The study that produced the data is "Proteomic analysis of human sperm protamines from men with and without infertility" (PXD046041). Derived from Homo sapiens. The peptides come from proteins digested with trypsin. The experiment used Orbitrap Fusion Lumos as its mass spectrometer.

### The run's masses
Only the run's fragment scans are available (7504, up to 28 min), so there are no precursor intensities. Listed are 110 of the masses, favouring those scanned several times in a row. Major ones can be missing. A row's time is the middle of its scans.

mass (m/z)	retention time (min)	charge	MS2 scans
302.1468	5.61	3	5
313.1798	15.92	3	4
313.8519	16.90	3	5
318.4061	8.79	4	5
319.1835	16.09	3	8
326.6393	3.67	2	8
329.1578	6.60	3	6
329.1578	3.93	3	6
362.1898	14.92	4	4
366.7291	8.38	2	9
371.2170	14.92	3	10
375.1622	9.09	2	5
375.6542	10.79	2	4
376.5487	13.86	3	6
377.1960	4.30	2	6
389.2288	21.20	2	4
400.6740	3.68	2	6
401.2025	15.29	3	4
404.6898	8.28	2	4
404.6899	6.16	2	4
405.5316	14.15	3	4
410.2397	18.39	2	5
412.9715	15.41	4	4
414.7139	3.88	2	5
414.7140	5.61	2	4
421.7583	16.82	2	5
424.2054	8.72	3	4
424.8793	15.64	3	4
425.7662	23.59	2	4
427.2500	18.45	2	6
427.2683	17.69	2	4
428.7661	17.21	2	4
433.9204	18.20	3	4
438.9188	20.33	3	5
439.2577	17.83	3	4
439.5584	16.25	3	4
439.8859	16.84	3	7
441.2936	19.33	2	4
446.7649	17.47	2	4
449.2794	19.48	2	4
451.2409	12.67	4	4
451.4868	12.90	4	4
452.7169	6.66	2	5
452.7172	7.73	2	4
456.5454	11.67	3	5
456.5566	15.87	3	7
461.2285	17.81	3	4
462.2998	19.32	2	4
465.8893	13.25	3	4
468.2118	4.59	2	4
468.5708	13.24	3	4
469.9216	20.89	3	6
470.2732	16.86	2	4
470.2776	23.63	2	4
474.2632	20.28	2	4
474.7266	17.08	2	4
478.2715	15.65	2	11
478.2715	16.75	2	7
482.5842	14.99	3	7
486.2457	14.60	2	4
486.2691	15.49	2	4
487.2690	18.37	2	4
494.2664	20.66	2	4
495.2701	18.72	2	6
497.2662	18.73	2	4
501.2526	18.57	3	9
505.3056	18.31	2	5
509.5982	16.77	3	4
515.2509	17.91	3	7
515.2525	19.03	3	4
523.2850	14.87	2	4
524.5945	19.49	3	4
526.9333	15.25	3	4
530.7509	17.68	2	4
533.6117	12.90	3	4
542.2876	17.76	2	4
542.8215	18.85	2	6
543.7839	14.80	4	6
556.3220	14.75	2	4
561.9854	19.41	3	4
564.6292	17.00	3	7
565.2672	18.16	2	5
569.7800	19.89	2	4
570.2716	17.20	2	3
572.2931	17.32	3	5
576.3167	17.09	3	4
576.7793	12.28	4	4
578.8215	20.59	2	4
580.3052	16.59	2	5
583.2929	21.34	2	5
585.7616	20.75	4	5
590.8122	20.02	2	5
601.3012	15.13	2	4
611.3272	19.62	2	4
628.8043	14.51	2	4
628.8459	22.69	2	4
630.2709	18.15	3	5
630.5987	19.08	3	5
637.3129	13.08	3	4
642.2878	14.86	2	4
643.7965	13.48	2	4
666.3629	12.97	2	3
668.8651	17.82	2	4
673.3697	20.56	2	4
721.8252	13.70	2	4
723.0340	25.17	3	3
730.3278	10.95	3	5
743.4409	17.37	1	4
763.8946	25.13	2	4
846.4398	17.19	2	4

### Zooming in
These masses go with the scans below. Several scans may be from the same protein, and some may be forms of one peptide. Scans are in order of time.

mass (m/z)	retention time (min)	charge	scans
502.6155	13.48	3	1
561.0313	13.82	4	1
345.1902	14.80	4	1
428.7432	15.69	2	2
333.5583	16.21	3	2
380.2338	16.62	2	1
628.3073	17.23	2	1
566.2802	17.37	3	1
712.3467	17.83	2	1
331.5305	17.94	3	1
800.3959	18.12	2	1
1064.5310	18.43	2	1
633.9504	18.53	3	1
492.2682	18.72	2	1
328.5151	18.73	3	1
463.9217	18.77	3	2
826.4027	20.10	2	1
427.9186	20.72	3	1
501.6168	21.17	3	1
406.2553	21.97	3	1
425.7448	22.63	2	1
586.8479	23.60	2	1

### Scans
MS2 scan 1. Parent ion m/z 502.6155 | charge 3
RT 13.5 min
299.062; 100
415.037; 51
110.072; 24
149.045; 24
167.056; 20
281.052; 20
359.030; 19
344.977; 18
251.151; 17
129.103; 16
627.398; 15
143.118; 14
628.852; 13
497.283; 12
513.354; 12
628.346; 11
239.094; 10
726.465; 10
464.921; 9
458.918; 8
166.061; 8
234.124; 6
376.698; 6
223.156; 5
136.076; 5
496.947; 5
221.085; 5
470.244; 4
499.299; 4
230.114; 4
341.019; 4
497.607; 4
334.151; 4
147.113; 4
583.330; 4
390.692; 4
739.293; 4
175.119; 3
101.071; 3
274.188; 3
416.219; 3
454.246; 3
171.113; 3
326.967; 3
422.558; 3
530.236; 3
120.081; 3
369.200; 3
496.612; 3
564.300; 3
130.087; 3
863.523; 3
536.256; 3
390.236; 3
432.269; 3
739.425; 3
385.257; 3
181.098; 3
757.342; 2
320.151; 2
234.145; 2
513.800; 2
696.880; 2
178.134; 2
Assigned peaks:
- y1 +K, 147.113
- y4 +PLR, 513.354
- y5 +N, 627.398
- y6 +V, 726.465
- y7 +H, 863.523
- y7^2, 432.269
- y8^2 +Y, 513.800
- y10^2 +TQ, 628.346
- y11^2 +H, 696.880
- y11^3, 464.921
- b2 +LH, 251.151
- b6^2, 390.692
- y1-H2O, 129.103
- y1-NH3, 130.087
- a2, 223.156
- precursor-H2O^3, 496.612
- precursor-NH3^3, 496.947
- internal-HTQY, 530.236
- Imm-Q, 101.071
- Imm-H, 110.072
- Imm-Y, 136.076
- y10^2+i, 628.852
Best match: LHTQYHVNPLRK, near certain, 99%
Protein: Protein CFAP144P1 (CFAP144P1, Q6ZVS7)

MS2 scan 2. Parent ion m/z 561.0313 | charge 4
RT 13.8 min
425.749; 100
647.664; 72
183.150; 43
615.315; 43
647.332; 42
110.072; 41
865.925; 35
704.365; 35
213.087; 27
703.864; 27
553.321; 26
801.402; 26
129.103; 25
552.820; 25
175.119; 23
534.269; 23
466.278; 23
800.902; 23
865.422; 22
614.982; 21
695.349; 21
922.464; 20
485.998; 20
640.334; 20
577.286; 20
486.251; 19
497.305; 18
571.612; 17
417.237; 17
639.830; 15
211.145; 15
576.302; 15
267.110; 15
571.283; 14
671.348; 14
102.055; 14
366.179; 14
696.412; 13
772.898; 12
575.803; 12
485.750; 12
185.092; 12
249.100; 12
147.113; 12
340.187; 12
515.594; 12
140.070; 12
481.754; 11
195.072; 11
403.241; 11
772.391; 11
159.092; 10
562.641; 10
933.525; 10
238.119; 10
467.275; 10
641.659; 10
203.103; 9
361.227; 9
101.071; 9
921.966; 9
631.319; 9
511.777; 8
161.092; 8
Assigned peaks:
- y1 +R, 175.119
- y4 +PPP, 466.278
- y6^2 +RV, 361.227
- y7^2 +E, 425.749
- y9^2 +GD, 511.777
- y10^2 +Q, 575.803
- y11^2 +Q, 639.830
- y12^2 +Q, 703.864
- y13^2 +H, 772.391
- y14^2 +G, 800.902
- y14^3, 534.269
- y15^2 +E, 865.422
- y15^3, 577.286
- y16^2 +L, 921.966
- y16^3, 614.982
- y17^3 +P, 647.332
- y17^4, 485.750
- y7-NH3^2, 417.237
- y11-NH3^2, 631.319
- y12-NH3^2, 695.349
- b2-H2O, 213.087
- a1, 102.055
- a2, 203.103
- internal-PL-CO, 183.150
- internal-PL, 211.145
- internal-PLE, 340.187
- Imm-Q, 101.071
- Imm-H, 110.072
- y17^4+i, 485.998
- y17^4+2i, 486.251
- y10^2+i, 576.302
- y16^3+i, 615.315
- y11^2+i, 640.334
- y17^3+i, 647.664
- y12^2+i, 704.365
- y13^2+i, 772.898
- y14^2+i, 801.402
- y15^2+i, 865.925
Best match: ETAPLEGHQQQGDERVPPPR, near certain, 99%
Protein: Y-box-binding protein 2 (YBX2, Q9Y2T7)

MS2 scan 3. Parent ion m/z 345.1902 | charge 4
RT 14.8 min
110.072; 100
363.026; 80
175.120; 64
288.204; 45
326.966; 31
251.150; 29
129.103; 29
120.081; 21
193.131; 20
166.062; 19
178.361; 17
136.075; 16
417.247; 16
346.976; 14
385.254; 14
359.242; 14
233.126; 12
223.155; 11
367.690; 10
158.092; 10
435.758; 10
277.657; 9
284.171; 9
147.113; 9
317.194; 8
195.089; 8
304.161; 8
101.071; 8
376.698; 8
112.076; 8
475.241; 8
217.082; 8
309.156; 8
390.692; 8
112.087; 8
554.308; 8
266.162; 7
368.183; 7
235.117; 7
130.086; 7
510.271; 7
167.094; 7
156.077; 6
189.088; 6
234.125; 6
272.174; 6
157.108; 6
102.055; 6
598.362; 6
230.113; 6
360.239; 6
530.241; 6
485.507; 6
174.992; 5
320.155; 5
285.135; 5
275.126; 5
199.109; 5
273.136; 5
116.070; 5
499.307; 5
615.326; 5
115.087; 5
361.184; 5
Relative to scan 1, this peptide measures about 128.09 Da lighter. The peaks in common include that scan's b2 and b6^2. Shifted by that mass: scan 1's y4 to 385.254 (y3 here), y5 to 499.307 (y4 here), y6 to 598.362 (y5 here).
Assigned peaks:
- y1 +R, 175.120
- y2 +L, 288.204
- y3 +P, 385.254
- y3^2, 193.131
- y4 +N, 499.307
- y5 +V, 598.362
- b2 +LH, 251.150
- b6^2, 390.692
- y1-H2O, 157.108
- y1-NH3, 158.092
- a2, 223.155
- Imm-Q, 101.071
- Imm-H, 110.072
- Imm-R-NH3, 112.087
- Imm-Y, 136.075
Best match: LHTQYHVNPLR, near certain, 99%
Protein: Protein CFAP144P1 (CFAP144P1, Q6ZVS7)

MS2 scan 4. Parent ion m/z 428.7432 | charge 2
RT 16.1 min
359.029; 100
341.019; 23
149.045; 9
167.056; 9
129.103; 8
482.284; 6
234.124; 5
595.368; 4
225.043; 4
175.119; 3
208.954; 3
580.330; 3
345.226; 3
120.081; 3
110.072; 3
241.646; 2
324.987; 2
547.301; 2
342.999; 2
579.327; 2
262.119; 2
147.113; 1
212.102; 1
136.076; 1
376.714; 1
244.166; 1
Assigned peaks:
- y1 +R, 175.119
- y3 +GL, 345.226
- y4 +H, 482.284
- y4^2, 241.646
- y5 +I, 595.368
- b2 +NF, 262.119
- a2, 234.124
- Imm-H, 110.072
- Imm-F, 120.081
Best match: NFIHGLR, very likely, 90%
Protein: Carboxypeptidase Z (CPZ, Q66K79)

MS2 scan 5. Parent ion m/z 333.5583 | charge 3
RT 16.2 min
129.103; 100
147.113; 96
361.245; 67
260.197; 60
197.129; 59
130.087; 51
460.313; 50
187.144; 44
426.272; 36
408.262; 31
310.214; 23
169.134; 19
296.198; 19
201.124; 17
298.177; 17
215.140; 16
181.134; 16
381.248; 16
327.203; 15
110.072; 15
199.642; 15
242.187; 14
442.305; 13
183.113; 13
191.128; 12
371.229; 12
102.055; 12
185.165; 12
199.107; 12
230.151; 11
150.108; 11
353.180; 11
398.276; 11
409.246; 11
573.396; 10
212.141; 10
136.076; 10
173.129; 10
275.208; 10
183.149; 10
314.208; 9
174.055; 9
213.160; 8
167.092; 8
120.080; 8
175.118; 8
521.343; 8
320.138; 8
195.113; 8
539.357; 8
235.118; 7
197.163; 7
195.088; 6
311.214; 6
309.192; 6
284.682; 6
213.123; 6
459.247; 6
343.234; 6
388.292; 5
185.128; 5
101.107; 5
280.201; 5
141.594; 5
Assigned peaks:
- y1 +K, 147.113
- y2 +L, 260.197
- y3 +T, 361.245
- y4 +V, 460.313
- y5 +I, 573.396
- b2 +KT, 230.151
- b3 +P, 327.203
- b4 +V, 426.272
- b5 +I, 539.357
- y1-H2O, 129.103
- y1-NH3, 130.087
- y2-H2O, 242.187
- y3-H2O, 343.234
- y4-H2O, 442.305
- b2-H2O, 212.141
- b2-NH3, 213.123
- b3-H2O, 309.192
- b4-H2O, 408.262
- b4-NH3, 409.246
- b5-H2O, 521.343
- a1, 101.107
- a4, 398.276
- internal-PV-CO, 169.134
- internal-VT-CO, 173.129
- internal-VT-H2O, 183.113
- internal-VI-CO, 185.165
- internal-TL-CO, 187.144
- internal-PV, 197.129
- internal-TP, 199.107
- internal-VT, 201.124
- internal-VI, 213.160
- internal-TL, 215.140
- internal-IVT-H2O, 296.198
- internal-TPV, 298.177
- internal-PVI, 310.214
- internal-IVT, 314.208
Best match: KTPVIVTLK, near certain, 99%
Protein: Hypoxia up-regulated protein 1 (HYOU1, Q9Y4L1)

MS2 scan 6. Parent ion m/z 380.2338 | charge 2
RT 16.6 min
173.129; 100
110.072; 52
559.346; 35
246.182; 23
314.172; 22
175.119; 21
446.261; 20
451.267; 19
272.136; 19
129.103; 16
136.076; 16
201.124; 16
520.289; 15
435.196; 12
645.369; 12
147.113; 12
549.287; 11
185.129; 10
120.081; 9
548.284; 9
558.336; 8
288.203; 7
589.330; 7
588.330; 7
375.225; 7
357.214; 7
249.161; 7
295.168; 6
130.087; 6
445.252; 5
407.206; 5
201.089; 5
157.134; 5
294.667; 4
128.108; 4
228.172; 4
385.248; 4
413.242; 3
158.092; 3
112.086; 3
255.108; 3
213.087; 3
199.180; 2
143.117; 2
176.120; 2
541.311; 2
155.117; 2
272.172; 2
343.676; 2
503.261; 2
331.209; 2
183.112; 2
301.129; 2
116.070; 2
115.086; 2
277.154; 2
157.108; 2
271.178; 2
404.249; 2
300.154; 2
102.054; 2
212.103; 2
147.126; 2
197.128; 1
Assigned peaks:
- y1 +K, 147.113
- y2 +V, 246.182
- y3 +E, 375.225
- y4 +A, 446.261
- y5 +I, 559.346
- b2 +VT, 201.124
- b4 +IA, 385.248
- y1-H2O, 129.103
- y1-NH3, 130.087
- y2-H2O, 228.172
- y3-H2O, 357.214
- b2-H2O, 183.112
- a2, 173.129
- internal-AEV, 300.154
- internal-IAE, 314.172
- internal-IAEV, 413.242
- Imm-E, 102.054
Best match: VTIAEVK, very likely, 85%
Protein: Transcription factor AP-2-delta (TFAP2D, Q7Z6R9)

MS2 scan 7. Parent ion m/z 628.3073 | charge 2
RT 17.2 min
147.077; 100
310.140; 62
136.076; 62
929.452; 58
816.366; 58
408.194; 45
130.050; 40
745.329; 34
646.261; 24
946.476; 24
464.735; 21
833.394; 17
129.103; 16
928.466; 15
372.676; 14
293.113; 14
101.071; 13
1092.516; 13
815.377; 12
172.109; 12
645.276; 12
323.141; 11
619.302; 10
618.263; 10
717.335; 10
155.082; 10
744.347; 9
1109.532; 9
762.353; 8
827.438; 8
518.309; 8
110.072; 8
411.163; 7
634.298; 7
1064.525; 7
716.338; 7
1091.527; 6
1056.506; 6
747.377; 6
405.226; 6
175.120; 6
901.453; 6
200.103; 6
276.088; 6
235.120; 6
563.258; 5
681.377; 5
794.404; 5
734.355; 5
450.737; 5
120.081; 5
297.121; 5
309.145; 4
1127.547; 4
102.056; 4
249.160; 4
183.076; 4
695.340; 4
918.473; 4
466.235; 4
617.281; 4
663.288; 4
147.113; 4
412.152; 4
Assigned peaks:
- y1 +Q, 147.077
- y2 +Y, 310.140
- y7, 827.438
- y9 +DN, 1056.506
- y10 +A, 1127.547
- b2 +QA, 200.103
- b6, 663.288
- b7 +V, 762.353
- b8 +A, 833.394
- b9 +L, 946.476
- b10 +Y, 1109.532
- y1-NH3, 130.050
- y2-NH3, 293.113
- b2-NH3, 183.076
- b3-H2O, 297.121
- b4-H2O, 411.163
- b4-NH3, 412.152
- b6-H2O, 645.276
- b6-NH3, 646.261
- b6-H2O^2, 323.141
- b7-H2O, 744.347
- b7-NH3, 745.329
- b7-H2O^2, 372.676
- b8-H2O, 815.377
- b8-NH3, 816.366
- b8-H2O^2, 408.194
- b9-H2O, 928.466
- b9-NH3, 929.452
- b9-H2O^2, 464.735
- b10-H2O, 1091.527
- b10-NH3, 1092.516
- a1, 101.071
- a2, 172.109
- a7, 734.355
- precursor-H2O^2, 619.302
- internal-PH, 235.120
- internal-PHVA, 405.226
- internal-PHVAL, 518.309
- internal-PHVALY, 681.377
- Imm-H, 110.072
- Imm-Y, 136.076
Best match: QADNPHVALYQ, near certain, 99%
Protein: Hypoxia up-regulated protein 1 (HYOU1, Q9Y4L1)

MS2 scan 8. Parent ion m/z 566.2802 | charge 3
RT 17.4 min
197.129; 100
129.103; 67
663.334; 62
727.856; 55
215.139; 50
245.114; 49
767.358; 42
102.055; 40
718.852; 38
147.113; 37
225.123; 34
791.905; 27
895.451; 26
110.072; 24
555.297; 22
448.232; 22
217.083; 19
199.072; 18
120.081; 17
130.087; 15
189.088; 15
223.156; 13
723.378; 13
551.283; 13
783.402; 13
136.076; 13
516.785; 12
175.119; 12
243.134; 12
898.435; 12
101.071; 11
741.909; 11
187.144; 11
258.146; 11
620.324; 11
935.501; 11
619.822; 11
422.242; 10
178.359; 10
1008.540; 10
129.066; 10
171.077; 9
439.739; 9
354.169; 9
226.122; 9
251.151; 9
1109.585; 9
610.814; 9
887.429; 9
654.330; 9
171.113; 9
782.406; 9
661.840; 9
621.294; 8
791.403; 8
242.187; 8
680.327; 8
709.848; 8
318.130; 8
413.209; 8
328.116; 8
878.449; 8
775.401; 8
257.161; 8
Assigned peaks:
- y1 +K, 147.113
- y3 +FQ, 422.242
- y4 +E, 551.283
- y5 +E, 680.327
- y6 +S, 767.358
- y7 +K, 895.451
- y7^2, 448.232
- y8 +L, 1008.540
- y9 +T, 1109.585
- y9^2, 555.297
- y10^2 +E, 619.822
- y11^2 +S, 663.334
- y12^2 +E, 727.856
- b2 +EL, 243.134
- y1-H2O, 129.103
- y1-NH3, 130.087
- y2-H2O, 257.161
- y2-NH3, 258.146
- y10-H2O^2, 610.814
- y11-H2O^2, 654.330
- y12-H2O^2, 718.852
- b2-H2O, 225.123
- b3-H2O, 354.169
- a1, 102.055
- a2, 215.139
- internal-ES-CO, 189.088
- internal-ES-H2O, 199.072
- internal-ES, 217.083
- internal-LK, 242.187
- internal-SET, 318.130
- Imm-Q, 101.071
- Imm-F, 120.081
- y10^2+i, 620.324
Best match: ELESETLKSEEFQK, near certain, 99%
Protein: Prostatic acid phosphatase (ACP3, P15309)

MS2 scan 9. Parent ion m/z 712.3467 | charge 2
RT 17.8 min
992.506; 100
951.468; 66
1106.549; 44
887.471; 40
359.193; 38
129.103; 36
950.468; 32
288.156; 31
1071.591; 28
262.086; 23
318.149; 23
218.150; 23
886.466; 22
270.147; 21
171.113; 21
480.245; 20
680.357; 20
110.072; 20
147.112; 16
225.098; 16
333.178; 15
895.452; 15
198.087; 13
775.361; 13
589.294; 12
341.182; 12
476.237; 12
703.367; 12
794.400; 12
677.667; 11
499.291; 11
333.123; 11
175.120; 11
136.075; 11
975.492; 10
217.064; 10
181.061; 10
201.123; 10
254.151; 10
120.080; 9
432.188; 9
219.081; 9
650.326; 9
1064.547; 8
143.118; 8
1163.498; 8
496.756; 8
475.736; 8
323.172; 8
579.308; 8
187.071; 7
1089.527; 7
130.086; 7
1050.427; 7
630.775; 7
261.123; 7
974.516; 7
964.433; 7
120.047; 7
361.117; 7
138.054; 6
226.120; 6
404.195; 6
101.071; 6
Assigned peaks:
- y1 +K, 147.112
- y2 +A, 218.150
- y3 +D, 333.178
- y4 +F, 480.245
- y5 +V, 579.308
- y6 +T, 680.357
- y7 +N, 794.400
- y8 +T, 895.452
- y9 +P, 992.506
- y9^2, 496.756
- y10 +N, 1106.549
- b2 +VA, 171.113
- b3 +M(+15.99), 318.149
- b4 +N, 432.188
- y1-H2O, 129.103
- y1-NH3, 130.086
- y2-NH3, 201.123
- y9-NH3, 975.492
- y10-NH3, 1089.527
- b3-CH4SO, 254.151
- a2, 143.118
- a4, 404.195
- internal-AM(+15.99)N, 333.123
- Imm-F, 120.080
Best match: VAM(+15.99)NPTNTVFDAK, near certain, 99%
Protein: Heat shock cognate 71 kDa protein (HSPA8, P11142)

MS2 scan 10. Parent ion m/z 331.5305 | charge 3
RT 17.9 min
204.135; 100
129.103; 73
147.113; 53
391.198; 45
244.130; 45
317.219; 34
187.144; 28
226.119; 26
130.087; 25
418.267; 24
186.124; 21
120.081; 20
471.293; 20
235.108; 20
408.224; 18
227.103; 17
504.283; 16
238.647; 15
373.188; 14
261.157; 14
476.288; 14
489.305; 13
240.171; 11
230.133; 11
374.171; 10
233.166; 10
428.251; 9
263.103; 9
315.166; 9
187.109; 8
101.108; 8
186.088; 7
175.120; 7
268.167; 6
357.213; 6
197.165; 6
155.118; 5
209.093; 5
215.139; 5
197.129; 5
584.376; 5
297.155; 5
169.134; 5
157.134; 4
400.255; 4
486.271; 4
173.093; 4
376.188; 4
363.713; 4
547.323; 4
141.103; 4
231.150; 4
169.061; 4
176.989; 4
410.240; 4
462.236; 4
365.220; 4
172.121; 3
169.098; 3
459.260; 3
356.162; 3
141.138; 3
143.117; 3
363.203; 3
Assigned peaks:
- y1 +K, 147.113
- y2 +G, 204.135
- y3 +L, 317.219
- y4 +T, 418.267
- y5 +A, 489.305
- b2 +KD, 244.130
- b3 +F, 391.198
- b4 +I, 504.283
- y1-H2O, 129.103
- y1-NH3, 130.087
- y2-H2O, 186.124
- y2-NH3, 187.109
- y4-H2O, 400.255
- y5-H2O, 471.293
- y6-H2O, 584.376
- b2-H2O, 226.119
- b2-NH3, 227.103
- b3-H2O, 373.188
- b3-NH3, 374.171
- b4-H2O, 486.271
- a1, 101.108
- a3, 363.203
- a4, 476.288
- internal-AT, 173.093
- internal-TL-CO, 187.144
- internal-TL-H2O, 197.129
- internal-TL, 215.139
- internal-DF-CO, 235.108
- internal-DF, 263.103
- internal-DFI, 376.188
- Imm-F, 120.081
Best match: KDFIATLGK, near certain, 99%
Protein: Prostatic acid phosphatase (ACP3, P15309)

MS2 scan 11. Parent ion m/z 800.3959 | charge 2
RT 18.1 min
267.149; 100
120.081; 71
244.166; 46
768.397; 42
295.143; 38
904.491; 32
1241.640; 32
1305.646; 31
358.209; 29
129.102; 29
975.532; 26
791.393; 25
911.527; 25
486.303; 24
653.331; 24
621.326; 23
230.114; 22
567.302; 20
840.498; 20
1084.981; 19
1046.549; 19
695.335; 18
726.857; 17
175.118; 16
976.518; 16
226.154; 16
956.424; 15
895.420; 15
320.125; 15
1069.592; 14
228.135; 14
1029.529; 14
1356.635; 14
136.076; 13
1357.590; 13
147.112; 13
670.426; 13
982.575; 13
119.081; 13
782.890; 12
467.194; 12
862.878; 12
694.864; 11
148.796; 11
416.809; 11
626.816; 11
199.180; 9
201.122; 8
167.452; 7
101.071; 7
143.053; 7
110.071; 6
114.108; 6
Assigned peaks:
- y1 +K, 147.112
- y2 +P, 244.166
- y3 +N, 358.209
- y4 +K, 486.303
- y6 +AI, 670.426
- y8 +SM(+15.99), 904.491
- y9 +A, 975.532
- y11^2 +SA, 567.302
- y13 +GD, 1305.646
- y13^2, 653.331
- y14^2 +F, 726.857
- b2 +FF, 295.143
- b4 +GD, 467.194
- b13, 1356.635
- y1-H2O, 129.102
- y2-H2O, 226.154
- y8-CH4SO, 840.498
- y9-CH4SO, 911.527
- y10-CH4SO, 982.575
- y10-NH3, 1029.529
- y13-CH4SO, 1241.640
- y13-CH4SO^2, 621.326
- y14-CH4SO^2, 694.864
- a2, 267.149
- precursor-CH4SO^2, 768.397
- precursor-H2O^2, 791.393
- internal-SAA, 230.114
- internal-FGD, 320.125
- Imm-F, 120.081
Best match: FFGDSAASM(+15.99)AIKNPK, near certain, 99%
Protein: Hypoxia up-regulated protein 1 (HYOU1, Q9Y4L1)

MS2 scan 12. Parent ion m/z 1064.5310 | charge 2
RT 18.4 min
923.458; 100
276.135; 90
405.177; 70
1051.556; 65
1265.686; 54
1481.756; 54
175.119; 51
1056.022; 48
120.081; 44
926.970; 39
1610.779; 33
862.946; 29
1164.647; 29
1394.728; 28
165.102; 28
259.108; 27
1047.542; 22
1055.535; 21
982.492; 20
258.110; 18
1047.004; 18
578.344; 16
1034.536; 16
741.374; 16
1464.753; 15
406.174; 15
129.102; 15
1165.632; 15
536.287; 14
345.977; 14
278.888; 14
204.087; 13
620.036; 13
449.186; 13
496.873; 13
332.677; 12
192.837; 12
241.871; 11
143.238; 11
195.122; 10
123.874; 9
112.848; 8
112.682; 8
Assigned peaks:
- y1 +R, 175.119
- y4 +FQK, 578.344
- y7 +SEE, 923.458
- y8 +K, 1051.556
- y9 +L, 1164.647
- y10 +T, 1265.686
- y11 +E, 1394.728
- y12 +S, 1481.756
- y15^2 +ELE, 926.970
- b2 +FQ, 276.135
- b3 +E, 405.177
- y8-NH3, 1034.536
- y16-NH3^2, 982.492
- b2-NH3, 259.108
- precursor-H2O^2, 1055.535
- precursor-NH3^2, 1056.022
- internal-QE, 258.110
- Imm-F, 120.081
Best match: FQELESETLKSEEFQKR, near certain, 99%
Protein: Prostatic acid phosphatase (ACP3, P15309)

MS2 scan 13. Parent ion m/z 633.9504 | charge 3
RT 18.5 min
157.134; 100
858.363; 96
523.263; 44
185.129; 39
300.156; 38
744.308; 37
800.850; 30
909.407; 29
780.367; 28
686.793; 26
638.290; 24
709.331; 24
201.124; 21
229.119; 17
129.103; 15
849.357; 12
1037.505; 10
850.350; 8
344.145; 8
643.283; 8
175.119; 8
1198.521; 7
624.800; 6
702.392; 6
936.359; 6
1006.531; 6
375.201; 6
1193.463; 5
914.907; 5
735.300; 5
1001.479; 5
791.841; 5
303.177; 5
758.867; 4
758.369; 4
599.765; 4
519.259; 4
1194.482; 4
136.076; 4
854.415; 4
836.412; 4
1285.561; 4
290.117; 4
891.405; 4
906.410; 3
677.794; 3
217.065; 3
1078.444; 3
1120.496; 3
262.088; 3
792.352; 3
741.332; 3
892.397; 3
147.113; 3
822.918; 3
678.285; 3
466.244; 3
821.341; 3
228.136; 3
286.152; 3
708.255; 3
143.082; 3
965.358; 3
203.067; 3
Assigned peaks: none
Best match: no peptide assigned

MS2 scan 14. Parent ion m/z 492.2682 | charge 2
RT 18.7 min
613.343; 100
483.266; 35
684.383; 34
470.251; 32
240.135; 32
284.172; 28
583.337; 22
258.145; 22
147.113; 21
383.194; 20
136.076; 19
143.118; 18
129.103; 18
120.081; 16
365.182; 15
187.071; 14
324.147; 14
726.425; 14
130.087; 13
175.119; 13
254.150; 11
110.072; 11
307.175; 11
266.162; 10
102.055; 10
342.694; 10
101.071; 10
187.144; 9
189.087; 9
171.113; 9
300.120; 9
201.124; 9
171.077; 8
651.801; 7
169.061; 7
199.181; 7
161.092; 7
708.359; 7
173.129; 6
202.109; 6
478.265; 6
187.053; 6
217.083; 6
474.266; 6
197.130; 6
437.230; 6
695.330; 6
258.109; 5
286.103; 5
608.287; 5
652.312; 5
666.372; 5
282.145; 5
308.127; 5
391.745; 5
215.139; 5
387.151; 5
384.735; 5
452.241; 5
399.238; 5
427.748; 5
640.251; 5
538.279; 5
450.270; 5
Assigned peaks:
- y1 +K, 147.113
- y2 +H, 284.172
- y3 +W, 470.251
- y4 +L, 583.337
- y5 +T, 684.383
- y5^2, 342.694
- y6^2 +L, 399.238
- y7^2 +G, 427.748
- b2 +EG, 187.071
- y1-H2O, 129.103
- y1-NH3, 130.087
- y2-H2O, 266.162
- y3-H2O, 452.241
- y5-H2O, 666.372
- b2-H2O, 169.061
- b3-H2O, 282.145
- b4-H2O, 383.194
- a1, 102.055
- precursor-H2O^2, 483.266
- internal-LWH, 437.230
- internal-TLWH, 538.279
- Imm-H, 110.072
Best match: EGLTLWHK, near certain, 99%
Protein: A-kinase anchor protein 3 (AKAP3, O75969)

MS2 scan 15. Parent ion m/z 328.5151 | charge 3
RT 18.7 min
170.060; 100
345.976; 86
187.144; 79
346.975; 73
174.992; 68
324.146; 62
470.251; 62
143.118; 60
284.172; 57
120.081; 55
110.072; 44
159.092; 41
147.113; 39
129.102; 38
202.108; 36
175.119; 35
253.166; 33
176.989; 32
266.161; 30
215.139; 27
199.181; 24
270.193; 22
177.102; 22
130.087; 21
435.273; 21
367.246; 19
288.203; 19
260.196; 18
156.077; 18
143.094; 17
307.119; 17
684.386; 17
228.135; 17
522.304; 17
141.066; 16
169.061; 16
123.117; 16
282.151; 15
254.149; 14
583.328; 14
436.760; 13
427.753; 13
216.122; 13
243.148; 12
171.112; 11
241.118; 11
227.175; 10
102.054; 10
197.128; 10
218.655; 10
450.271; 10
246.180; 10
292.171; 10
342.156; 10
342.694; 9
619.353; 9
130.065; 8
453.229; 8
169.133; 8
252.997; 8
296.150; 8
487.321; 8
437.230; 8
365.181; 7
The same neutral mass as scan 14, in a different charge state and at about the same time. The peaks in common include that scan's y1, y2, y3, y4, y5, y5^2 and y7^2.
Assigned peaks:
- y1 +K, 147.113
- y2 +H, 284.172
- y3 +W, 470.251
- y4 +L, 583.328
- y4^2, 292.171
- y5 +T, 684.386
- y5^2, 342.694
- y7^2 +GL, 427.753
- y1-H2O, 129.102
- y1-NH3, 130.087
- y2-H2O, 266.161
- y3-NH3, 453.229
- b2-H2O, 169.061
- a1, 102.054
- internal-LWH, 437.230
- Imm-H, 110.072
- Imm-W, 159.092
Best match: EGLTLWHK, near certain, 99%
Protein: A-kinase anchor protein 3 (AKAP3, O75969)

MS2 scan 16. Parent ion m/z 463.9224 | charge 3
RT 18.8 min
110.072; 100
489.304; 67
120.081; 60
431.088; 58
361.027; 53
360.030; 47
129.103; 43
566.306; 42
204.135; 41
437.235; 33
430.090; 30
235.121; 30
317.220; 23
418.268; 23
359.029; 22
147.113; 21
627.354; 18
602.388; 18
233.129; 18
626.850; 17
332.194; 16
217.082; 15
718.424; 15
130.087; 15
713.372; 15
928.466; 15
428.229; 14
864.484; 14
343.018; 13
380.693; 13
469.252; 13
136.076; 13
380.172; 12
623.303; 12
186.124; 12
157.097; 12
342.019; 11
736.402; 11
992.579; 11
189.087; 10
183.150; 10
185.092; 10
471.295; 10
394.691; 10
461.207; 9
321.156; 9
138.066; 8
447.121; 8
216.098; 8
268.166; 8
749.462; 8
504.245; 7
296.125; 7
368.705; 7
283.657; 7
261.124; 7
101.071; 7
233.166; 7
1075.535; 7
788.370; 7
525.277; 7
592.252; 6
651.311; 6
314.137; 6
Relative to scan 10, the neutral mass is about 397.18 Da heavier. Recurring here: scan 10's y1, y2, y3, y4 and y5. Moved by the same mass: scan 10's b3 to 788.370 (b6 here).
Assigned peaks:
- y1 +K, 147.113
- y2 +G, 204.135
- y3 +L, 317.220
- y4 +T, 418.268
- y5 +A, 489.304
- y6 +I, 602.388
- y7 +F, 749.462
- y8 +D, 864.484
- y9 +K, 992.579
- y11^2 +PY, 626.850
- b2 +HP, 235.121
- b5^2 +YKD, 321.156
- b6 +F, 788.370
- b6^2, 394.691
- y1-H2O, 129.103
- y1-NH3, 130.087
- y2-H2O, 186.124
- y5-H2O, 471.295
- b3-H2O, 380.172
- internal-PY-CO, 233.129
- internal-PY, 261.124
- internal-PYKD, 504.245
- internal-PYKDF, 651.311
- Imm-H, 110.072
- Imm-F, 120.081
- Imm-Y, 136.076
- y11^2+i, 627.354
Best match: HPYKDFIATLGK, near certain, 99%
Protein: Prostatic acid phosphatase (ACP3, P15309)

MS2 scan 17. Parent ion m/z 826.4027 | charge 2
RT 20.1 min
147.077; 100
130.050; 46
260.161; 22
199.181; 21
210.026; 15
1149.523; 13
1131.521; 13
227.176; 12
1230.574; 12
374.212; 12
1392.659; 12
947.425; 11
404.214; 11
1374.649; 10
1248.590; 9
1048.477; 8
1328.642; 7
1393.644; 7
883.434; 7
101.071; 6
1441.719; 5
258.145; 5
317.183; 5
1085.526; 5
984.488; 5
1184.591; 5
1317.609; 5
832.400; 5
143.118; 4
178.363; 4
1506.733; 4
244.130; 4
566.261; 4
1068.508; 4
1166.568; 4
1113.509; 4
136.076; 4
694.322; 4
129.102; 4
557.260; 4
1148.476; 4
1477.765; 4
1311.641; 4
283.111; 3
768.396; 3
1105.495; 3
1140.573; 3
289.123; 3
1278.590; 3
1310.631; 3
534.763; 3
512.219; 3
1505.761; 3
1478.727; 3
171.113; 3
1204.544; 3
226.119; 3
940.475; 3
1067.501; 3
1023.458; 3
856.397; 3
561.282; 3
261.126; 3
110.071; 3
Assigned peaks:
- y1 +Q, 147.077
- y2 +L, 260.161
- y3 +G, 317.183
- y4 +S, 404.214
- y12, 1278.590
- b2 +LI, 227.176
- b3 +M(+15.99), 374.212
- b7, 832.400
- b8 +D, 947.425
- b9 +T, 1048.477
- b10 +T, 1149.523
- b11 +V, 1248.590
- b13 +SG, 1392.659
- y1-NH3, 130.050
- b8-CH4SO, 883.434
- b10-CH4SO, 1085.526
- b10-H2O, 1131.521
- b10-H2O^2, 566.261
- b11-CH4SO, 1184.591
- b11-H2O, 1230.574
- b12-H2O, 1317.609
- b13-CH4SO, 1328.642
- b13-H2O, 1374.649
- a2, 199.181
- internal-GL-CO, 143.118
- internal-GL, 171.113
- internal-VSG-H2O, 226.119
- internal-VSG, 244.130
- internal-SGL, 258.145
- internal-IM(+15.99), 261.126
- Imm-Q, 101.071
- Imm-H, 110.071
- Imm-Y, 136.076
Best match: LIM(+15.99)YSAHDTTVSGLQ, near certain, 99%
Protein: Prostatic acid phosphatase (ACP3, P15309)

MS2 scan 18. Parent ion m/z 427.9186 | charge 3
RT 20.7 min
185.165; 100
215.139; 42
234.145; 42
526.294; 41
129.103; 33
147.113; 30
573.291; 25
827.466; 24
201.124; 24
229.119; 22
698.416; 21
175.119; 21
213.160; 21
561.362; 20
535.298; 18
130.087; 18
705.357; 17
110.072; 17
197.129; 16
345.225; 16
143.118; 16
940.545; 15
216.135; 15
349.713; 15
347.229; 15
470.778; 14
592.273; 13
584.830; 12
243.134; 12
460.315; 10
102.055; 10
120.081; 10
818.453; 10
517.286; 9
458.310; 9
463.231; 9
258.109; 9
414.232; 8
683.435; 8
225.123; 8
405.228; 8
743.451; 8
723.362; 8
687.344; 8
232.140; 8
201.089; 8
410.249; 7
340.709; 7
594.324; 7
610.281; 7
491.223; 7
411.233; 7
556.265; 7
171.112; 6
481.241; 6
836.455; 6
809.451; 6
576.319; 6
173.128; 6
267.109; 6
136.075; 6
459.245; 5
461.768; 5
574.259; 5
Assigned peaks:
- y1 +K, 147.113
- y2 +S, 234.145
- y3 +L, 347.229
- y4 +L, 460.315
- y5 +T, 561.362
- y6 +H, 698.416
- y6^2, 349.713
- y7 +E, 827.466
- y7^2, 414.232
- y8 +L, 940.545
- y8^2, 470.778
- y9^2 +E, 535.298
- y10^2 +V, 584.830
- b2 +LV, 213.160
- y1-H2O, 129.103
- y1-NH3, 130.087
- y2-H2O, 216.135
- y6-H2O^2, 340.709
- y7-H2O, 809.451
- y7-H2O^2, 405.228
- y8-H2O^2, 461.768
- y9-H2O^2, 526.294
- y10-NH3^2, 576.319
- a2, 185.165
- internal-LS-CO, 173.128
- internal-TL-H2O, 197.129
- internal-LS, 201.124
- internal-TL, 215.139
- internal-EL-H2O, 225.123
- internal-VE, 229.119
- internal-EL, 243.134
- internal-EH, 267.109
- internal-LEHT, 481.241
- Imm-E, 102.055
- Imm-H, 110.072
Best match: LVELEHTLLSK, near certain, 99%
Protein: Kita-kyushu lung cancer antigen 1 (CT83, Q5H943)

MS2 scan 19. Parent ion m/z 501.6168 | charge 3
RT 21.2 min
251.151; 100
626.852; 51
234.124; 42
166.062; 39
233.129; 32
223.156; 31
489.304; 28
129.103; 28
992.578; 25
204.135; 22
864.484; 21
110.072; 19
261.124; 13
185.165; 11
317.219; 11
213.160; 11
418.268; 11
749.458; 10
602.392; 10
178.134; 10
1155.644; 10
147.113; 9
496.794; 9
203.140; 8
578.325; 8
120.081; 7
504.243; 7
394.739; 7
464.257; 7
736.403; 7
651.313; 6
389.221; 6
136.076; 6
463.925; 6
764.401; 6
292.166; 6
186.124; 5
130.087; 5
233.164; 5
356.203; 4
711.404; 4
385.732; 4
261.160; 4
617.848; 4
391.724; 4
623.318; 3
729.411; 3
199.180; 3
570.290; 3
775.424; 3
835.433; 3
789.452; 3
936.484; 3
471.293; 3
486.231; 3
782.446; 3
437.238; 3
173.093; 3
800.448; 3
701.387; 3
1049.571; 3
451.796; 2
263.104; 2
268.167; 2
Relative to scan 16, the neutral mass is about 113.08 Da heavier. Recurring here: scan 16's y3, y4, y5, y6, y7, y8, y9 and y11^2.
Assigned peaks:
- y1 +K, 147.113
- y2 +G, 204.135
- y3 +L, 317.219
- y4 +T, 418.268
- y5 +A, 489.304
- y6 +I, 602.392
- y7 +F, 749.458
- y8 +D, 864.484
- y9 +K, 992.578
- y9^2, 496.794
- y10 +Y, 1155.644
- y10^2, 578.325
- y11^2 +P, 626.852
- y12^3 +H, 463.925
- b2 +LH, 251.151
- y1-H2O, 129.103
- y1-NH3, 130.087
- y2-H2O, 186.124
- y5-H2O, 471.293
- y11-H2O^2, 617.848
- a2, 223.156
- internal-AT, 173.093
- internal-PY-CO, 233.129
- internal-FI-CO, 233.164
- internal-PY, 261.124
- internal-FI, 261.160
- internal-DF, 263.104
- internal-YK, 292.166
- internal-PYK, 389.221
- internal-PYKD, 504.243
- internal-PYKDF, 651.313
- internal-PYKDFI, 764.401
- Imm-H, 110.072
- Imm-F, 120.081
- Imm-Y, 136.076
- y12^3+i, 464.257
Best match: LHPYKDFIATLGK, near certain, 99%
Protein: Prostatic acid phosphatase (ACP3, P15309)

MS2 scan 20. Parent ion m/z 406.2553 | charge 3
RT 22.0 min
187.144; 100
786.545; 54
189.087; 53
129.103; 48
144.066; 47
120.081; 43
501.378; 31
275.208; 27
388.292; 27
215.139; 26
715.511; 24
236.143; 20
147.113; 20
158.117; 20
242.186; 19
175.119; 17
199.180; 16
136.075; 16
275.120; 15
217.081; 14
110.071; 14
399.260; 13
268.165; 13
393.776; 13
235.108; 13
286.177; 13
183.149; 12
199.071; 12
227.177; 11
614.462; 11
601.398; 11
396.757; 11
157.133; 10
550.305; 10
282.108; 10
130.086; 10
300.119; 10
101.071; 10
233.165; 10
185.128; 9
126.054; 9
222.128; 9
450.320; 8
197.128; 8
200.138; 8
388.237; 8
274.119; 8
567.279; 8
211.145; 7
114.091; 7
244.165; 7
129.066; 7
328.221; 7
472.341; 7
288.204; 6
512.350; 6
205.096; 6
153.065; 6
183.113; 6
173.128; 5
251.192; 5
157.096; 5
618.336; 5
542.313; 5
Assigned peaks:
- y1 +K, 147.113
- y2 +K, 275.208
- y3 +L, 388.292
- y4 +L, 501.378
- y4^2, 251.192
- y5 +I, 614.462
- y6 +T, 715.511
- y7 +A, 786.545
- y7^2, 393.776
- y8^2 +I, 450.320
- b2 +DT, 217.081
- y1-H2O, 129.103
- y1-NH3, 130.086
- b2-H2O, 199.071
- b3-H2O, 300.119
- a2, 189.087
- internal-TIA-H2O, 268.165
- internal-TIA, 286.177
- internal-TIL, 328.221
- internal-IATI, 399.260
Best match: DTTIATILLKK, near certain, 99%
Protein: A-kinase anchor protein 3 (AKAP3, O75969)

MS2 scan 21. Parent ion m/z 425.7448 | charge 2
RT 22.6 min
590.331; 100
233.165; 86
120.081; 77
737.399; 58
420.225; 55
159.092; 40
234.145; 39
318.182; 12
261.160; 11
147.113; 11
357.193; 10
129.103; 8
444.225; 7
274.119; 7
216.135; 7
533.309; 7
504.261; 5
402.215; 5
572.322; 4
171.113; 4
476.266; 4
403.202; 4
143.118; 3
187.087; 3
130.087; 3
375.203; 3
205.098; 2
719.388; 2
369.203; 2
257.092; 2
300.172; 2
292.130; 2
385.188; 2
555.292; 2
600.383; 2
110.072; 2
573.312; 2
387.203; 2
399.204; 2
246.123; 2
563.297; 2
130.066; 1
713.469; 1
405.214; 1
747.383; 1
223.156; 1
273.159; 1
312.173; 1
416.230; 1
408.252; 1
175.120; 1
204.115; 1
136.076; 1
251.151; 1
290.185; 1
Assigned peaks:
- y1 +K, 147.113
- y2 +S, 234.145
- y3 +W, 420.225
- y4 +I, 533.309
- y5 +G, 590.331
- y6 +F, 737.399
- y6^2, 369.203
- b2 +LF, 261.160
- b3 +G, 318.182
- y1-H2O, 129.103
- y1-NH3, 130.087
- y2-H2O, 216.135
- y3-H2O, 402.215
- y3-NH3, 403.202
- y5-H2O, 572.322
- y6-H2O, 719.388
- b3-H2O, 300.172
- a2, 233.165
- a3, 290.185
- internal-GI-CO, 143.118
- internal-GI, 171.113
- internal-FG, 205.098
- internal-WS-CO, 246.123
- internal-WS, 274.119
- internal-GIW, 357.193
- internal-IWS, 387.203
- internal-GIWS, 444.225
- internal-FGIW, 504.261
- Imm-F, 120.081
- Imm-W, 159.092
Best match: LFGIWSK, near certain, 99%
Protein: Prostatic acid phosphatase (ACP3, P15309)

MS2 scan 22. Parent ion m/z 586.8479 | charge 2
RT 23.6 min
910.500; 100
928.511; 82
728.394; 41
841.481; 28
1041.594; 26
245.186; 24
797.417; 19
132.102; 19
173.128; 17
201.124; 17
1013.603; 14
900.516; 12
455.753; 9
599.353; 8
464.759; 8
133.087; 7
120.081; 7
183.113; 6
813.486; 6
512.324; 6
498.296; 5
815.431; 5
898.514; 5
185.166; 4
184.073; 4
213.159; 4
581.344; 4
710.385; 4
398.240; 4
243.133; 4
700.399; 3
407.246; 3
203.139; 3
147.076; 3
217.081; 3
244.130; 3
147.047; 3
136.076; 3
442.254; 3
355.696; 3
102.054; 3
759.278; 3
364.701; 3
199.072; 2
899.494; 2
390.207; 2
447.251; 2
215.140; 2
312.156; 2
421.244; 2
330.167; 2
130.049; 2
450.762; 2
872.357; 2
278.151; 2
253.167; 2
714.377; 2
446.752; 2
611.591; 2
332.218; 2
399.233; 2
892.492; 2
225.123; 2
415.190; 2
Assigned peaks:
- y1 +L, 132.102
- y2 +L, 245.186
- y3 +S, 332.218
- b3 +LRE, 399.233
- b4 +L, 512.324
- b5 +S, 599.353
- b6 +E, 728.394
- b6^2, 364.701
- b7 +L, 841.481
- b7^2, 421.244
- b8 +S, 928.511
- b8^2, 464.759
- b9 +L, 1041.594
- b2-NH3, 253.167
- b5-H2O, 581.344
- b6-H2O, 710.385
- b6-H2O^2, 355.696
- b8-H2O, 910.500
- b8-H2O^2, 455.753
- a6, 700.399
- a7, 813.486
- a8, 900.516
- a9, 1013.603
- internal-LS-CO, 173.128
- internal-LS-H2O, 183.113
- internal-SE-H2O, 199.072
- internal-LS, 201.124
- internal-EL-CO, 215.140
- internal-SE, 217.081
- internal-EL-H2O, 225.123
- internal-EL, 243.133
- internal-ELS-H2O, 312.156
- internal-ELS, 330.167
- Imm-E, 102.054
Best match: LRELSELSLL, near certain, 99%
Protein: Prostatic acid phosphatase (ACP3, P15309)

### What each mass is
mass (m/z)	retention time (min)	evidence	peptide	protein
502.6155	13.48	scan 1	LHTQYHVNPLRK	CFAP144P1
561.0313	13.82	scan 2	ETAPLEGHQQQGDERVPPPR	YBX2
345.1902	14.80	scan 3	LHTQYHVNPLR	CFAP144P1
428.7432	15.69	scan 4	NFIHGLR	CPZ
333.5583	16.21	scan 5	KTPVIVTLK	HYOU1
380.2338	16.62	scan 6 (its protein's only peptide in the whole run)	VTIAEVK	TFAP2D (rests on one peptide)
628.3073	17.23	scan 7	QADNPHVALYQ	HYOU1
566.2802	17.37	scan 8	ELESETLKSEEFQK	ACP3
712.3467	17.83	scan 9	VAM(+15.99)NPTNTVFDAK	HSPA8
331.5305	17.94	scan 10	KDFIATLGK	ACP3
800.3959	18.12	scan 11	FFGDSAASM(+15.99)AIKNPK	HYOU1
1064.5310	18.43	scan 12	FQELESETLKSEEFQKR	ACP3
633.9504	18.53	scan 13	no label	-
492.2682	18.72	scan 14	EGLTLWHK	AKAP3
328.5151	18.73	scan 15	EGLTLWHK	AKAP3
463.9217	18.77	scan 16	HPYKDFIATLGK	ACP3
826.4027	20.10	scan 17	LIM(+15.99)YSAHDTTVSGLQ	ACP3
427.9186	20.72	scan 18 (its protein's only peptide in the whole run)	LVELEHTLLSK	CT83 (rests on one peptide)
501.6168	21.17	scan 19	LHPYKDFIATLGK	ACP3
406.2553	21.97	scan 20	DTTIATILLKK	AKAP3
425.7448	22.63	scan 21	LFGIWSK	ACP3
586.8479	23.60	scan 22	LRELSELSLL	ACP3

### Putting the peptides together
- Scans 1 and 3: 2 peptides of Protein CFAP144P1 (CFAP144P1, Q6ZVS7). These scans cover residues 33-44 of its 135 residues.
- Scans 5, 7 and 11: 3 peptides of Hypoxia up-regulated protein 1 (HYOU1, Q9Y4L1). These scans cover residues 67-75, 80-94 and 107-117 of its 999 residues.
- Scans 8, 10, 12, 16, 17, 19, 21 and 22: 8 peptides of Prostatic acid phosphatase (ACP3, P15309). These scans cover residues 164-193, 202-208, 235-244 and 283-297 of its 386 residues.
- Scans 14, 15 and 20: 2 peptides of A-kinase anchor protein 3 (AKAP3, O75969). These scans cover residues 310-320 and 456-463 of its 853 residues.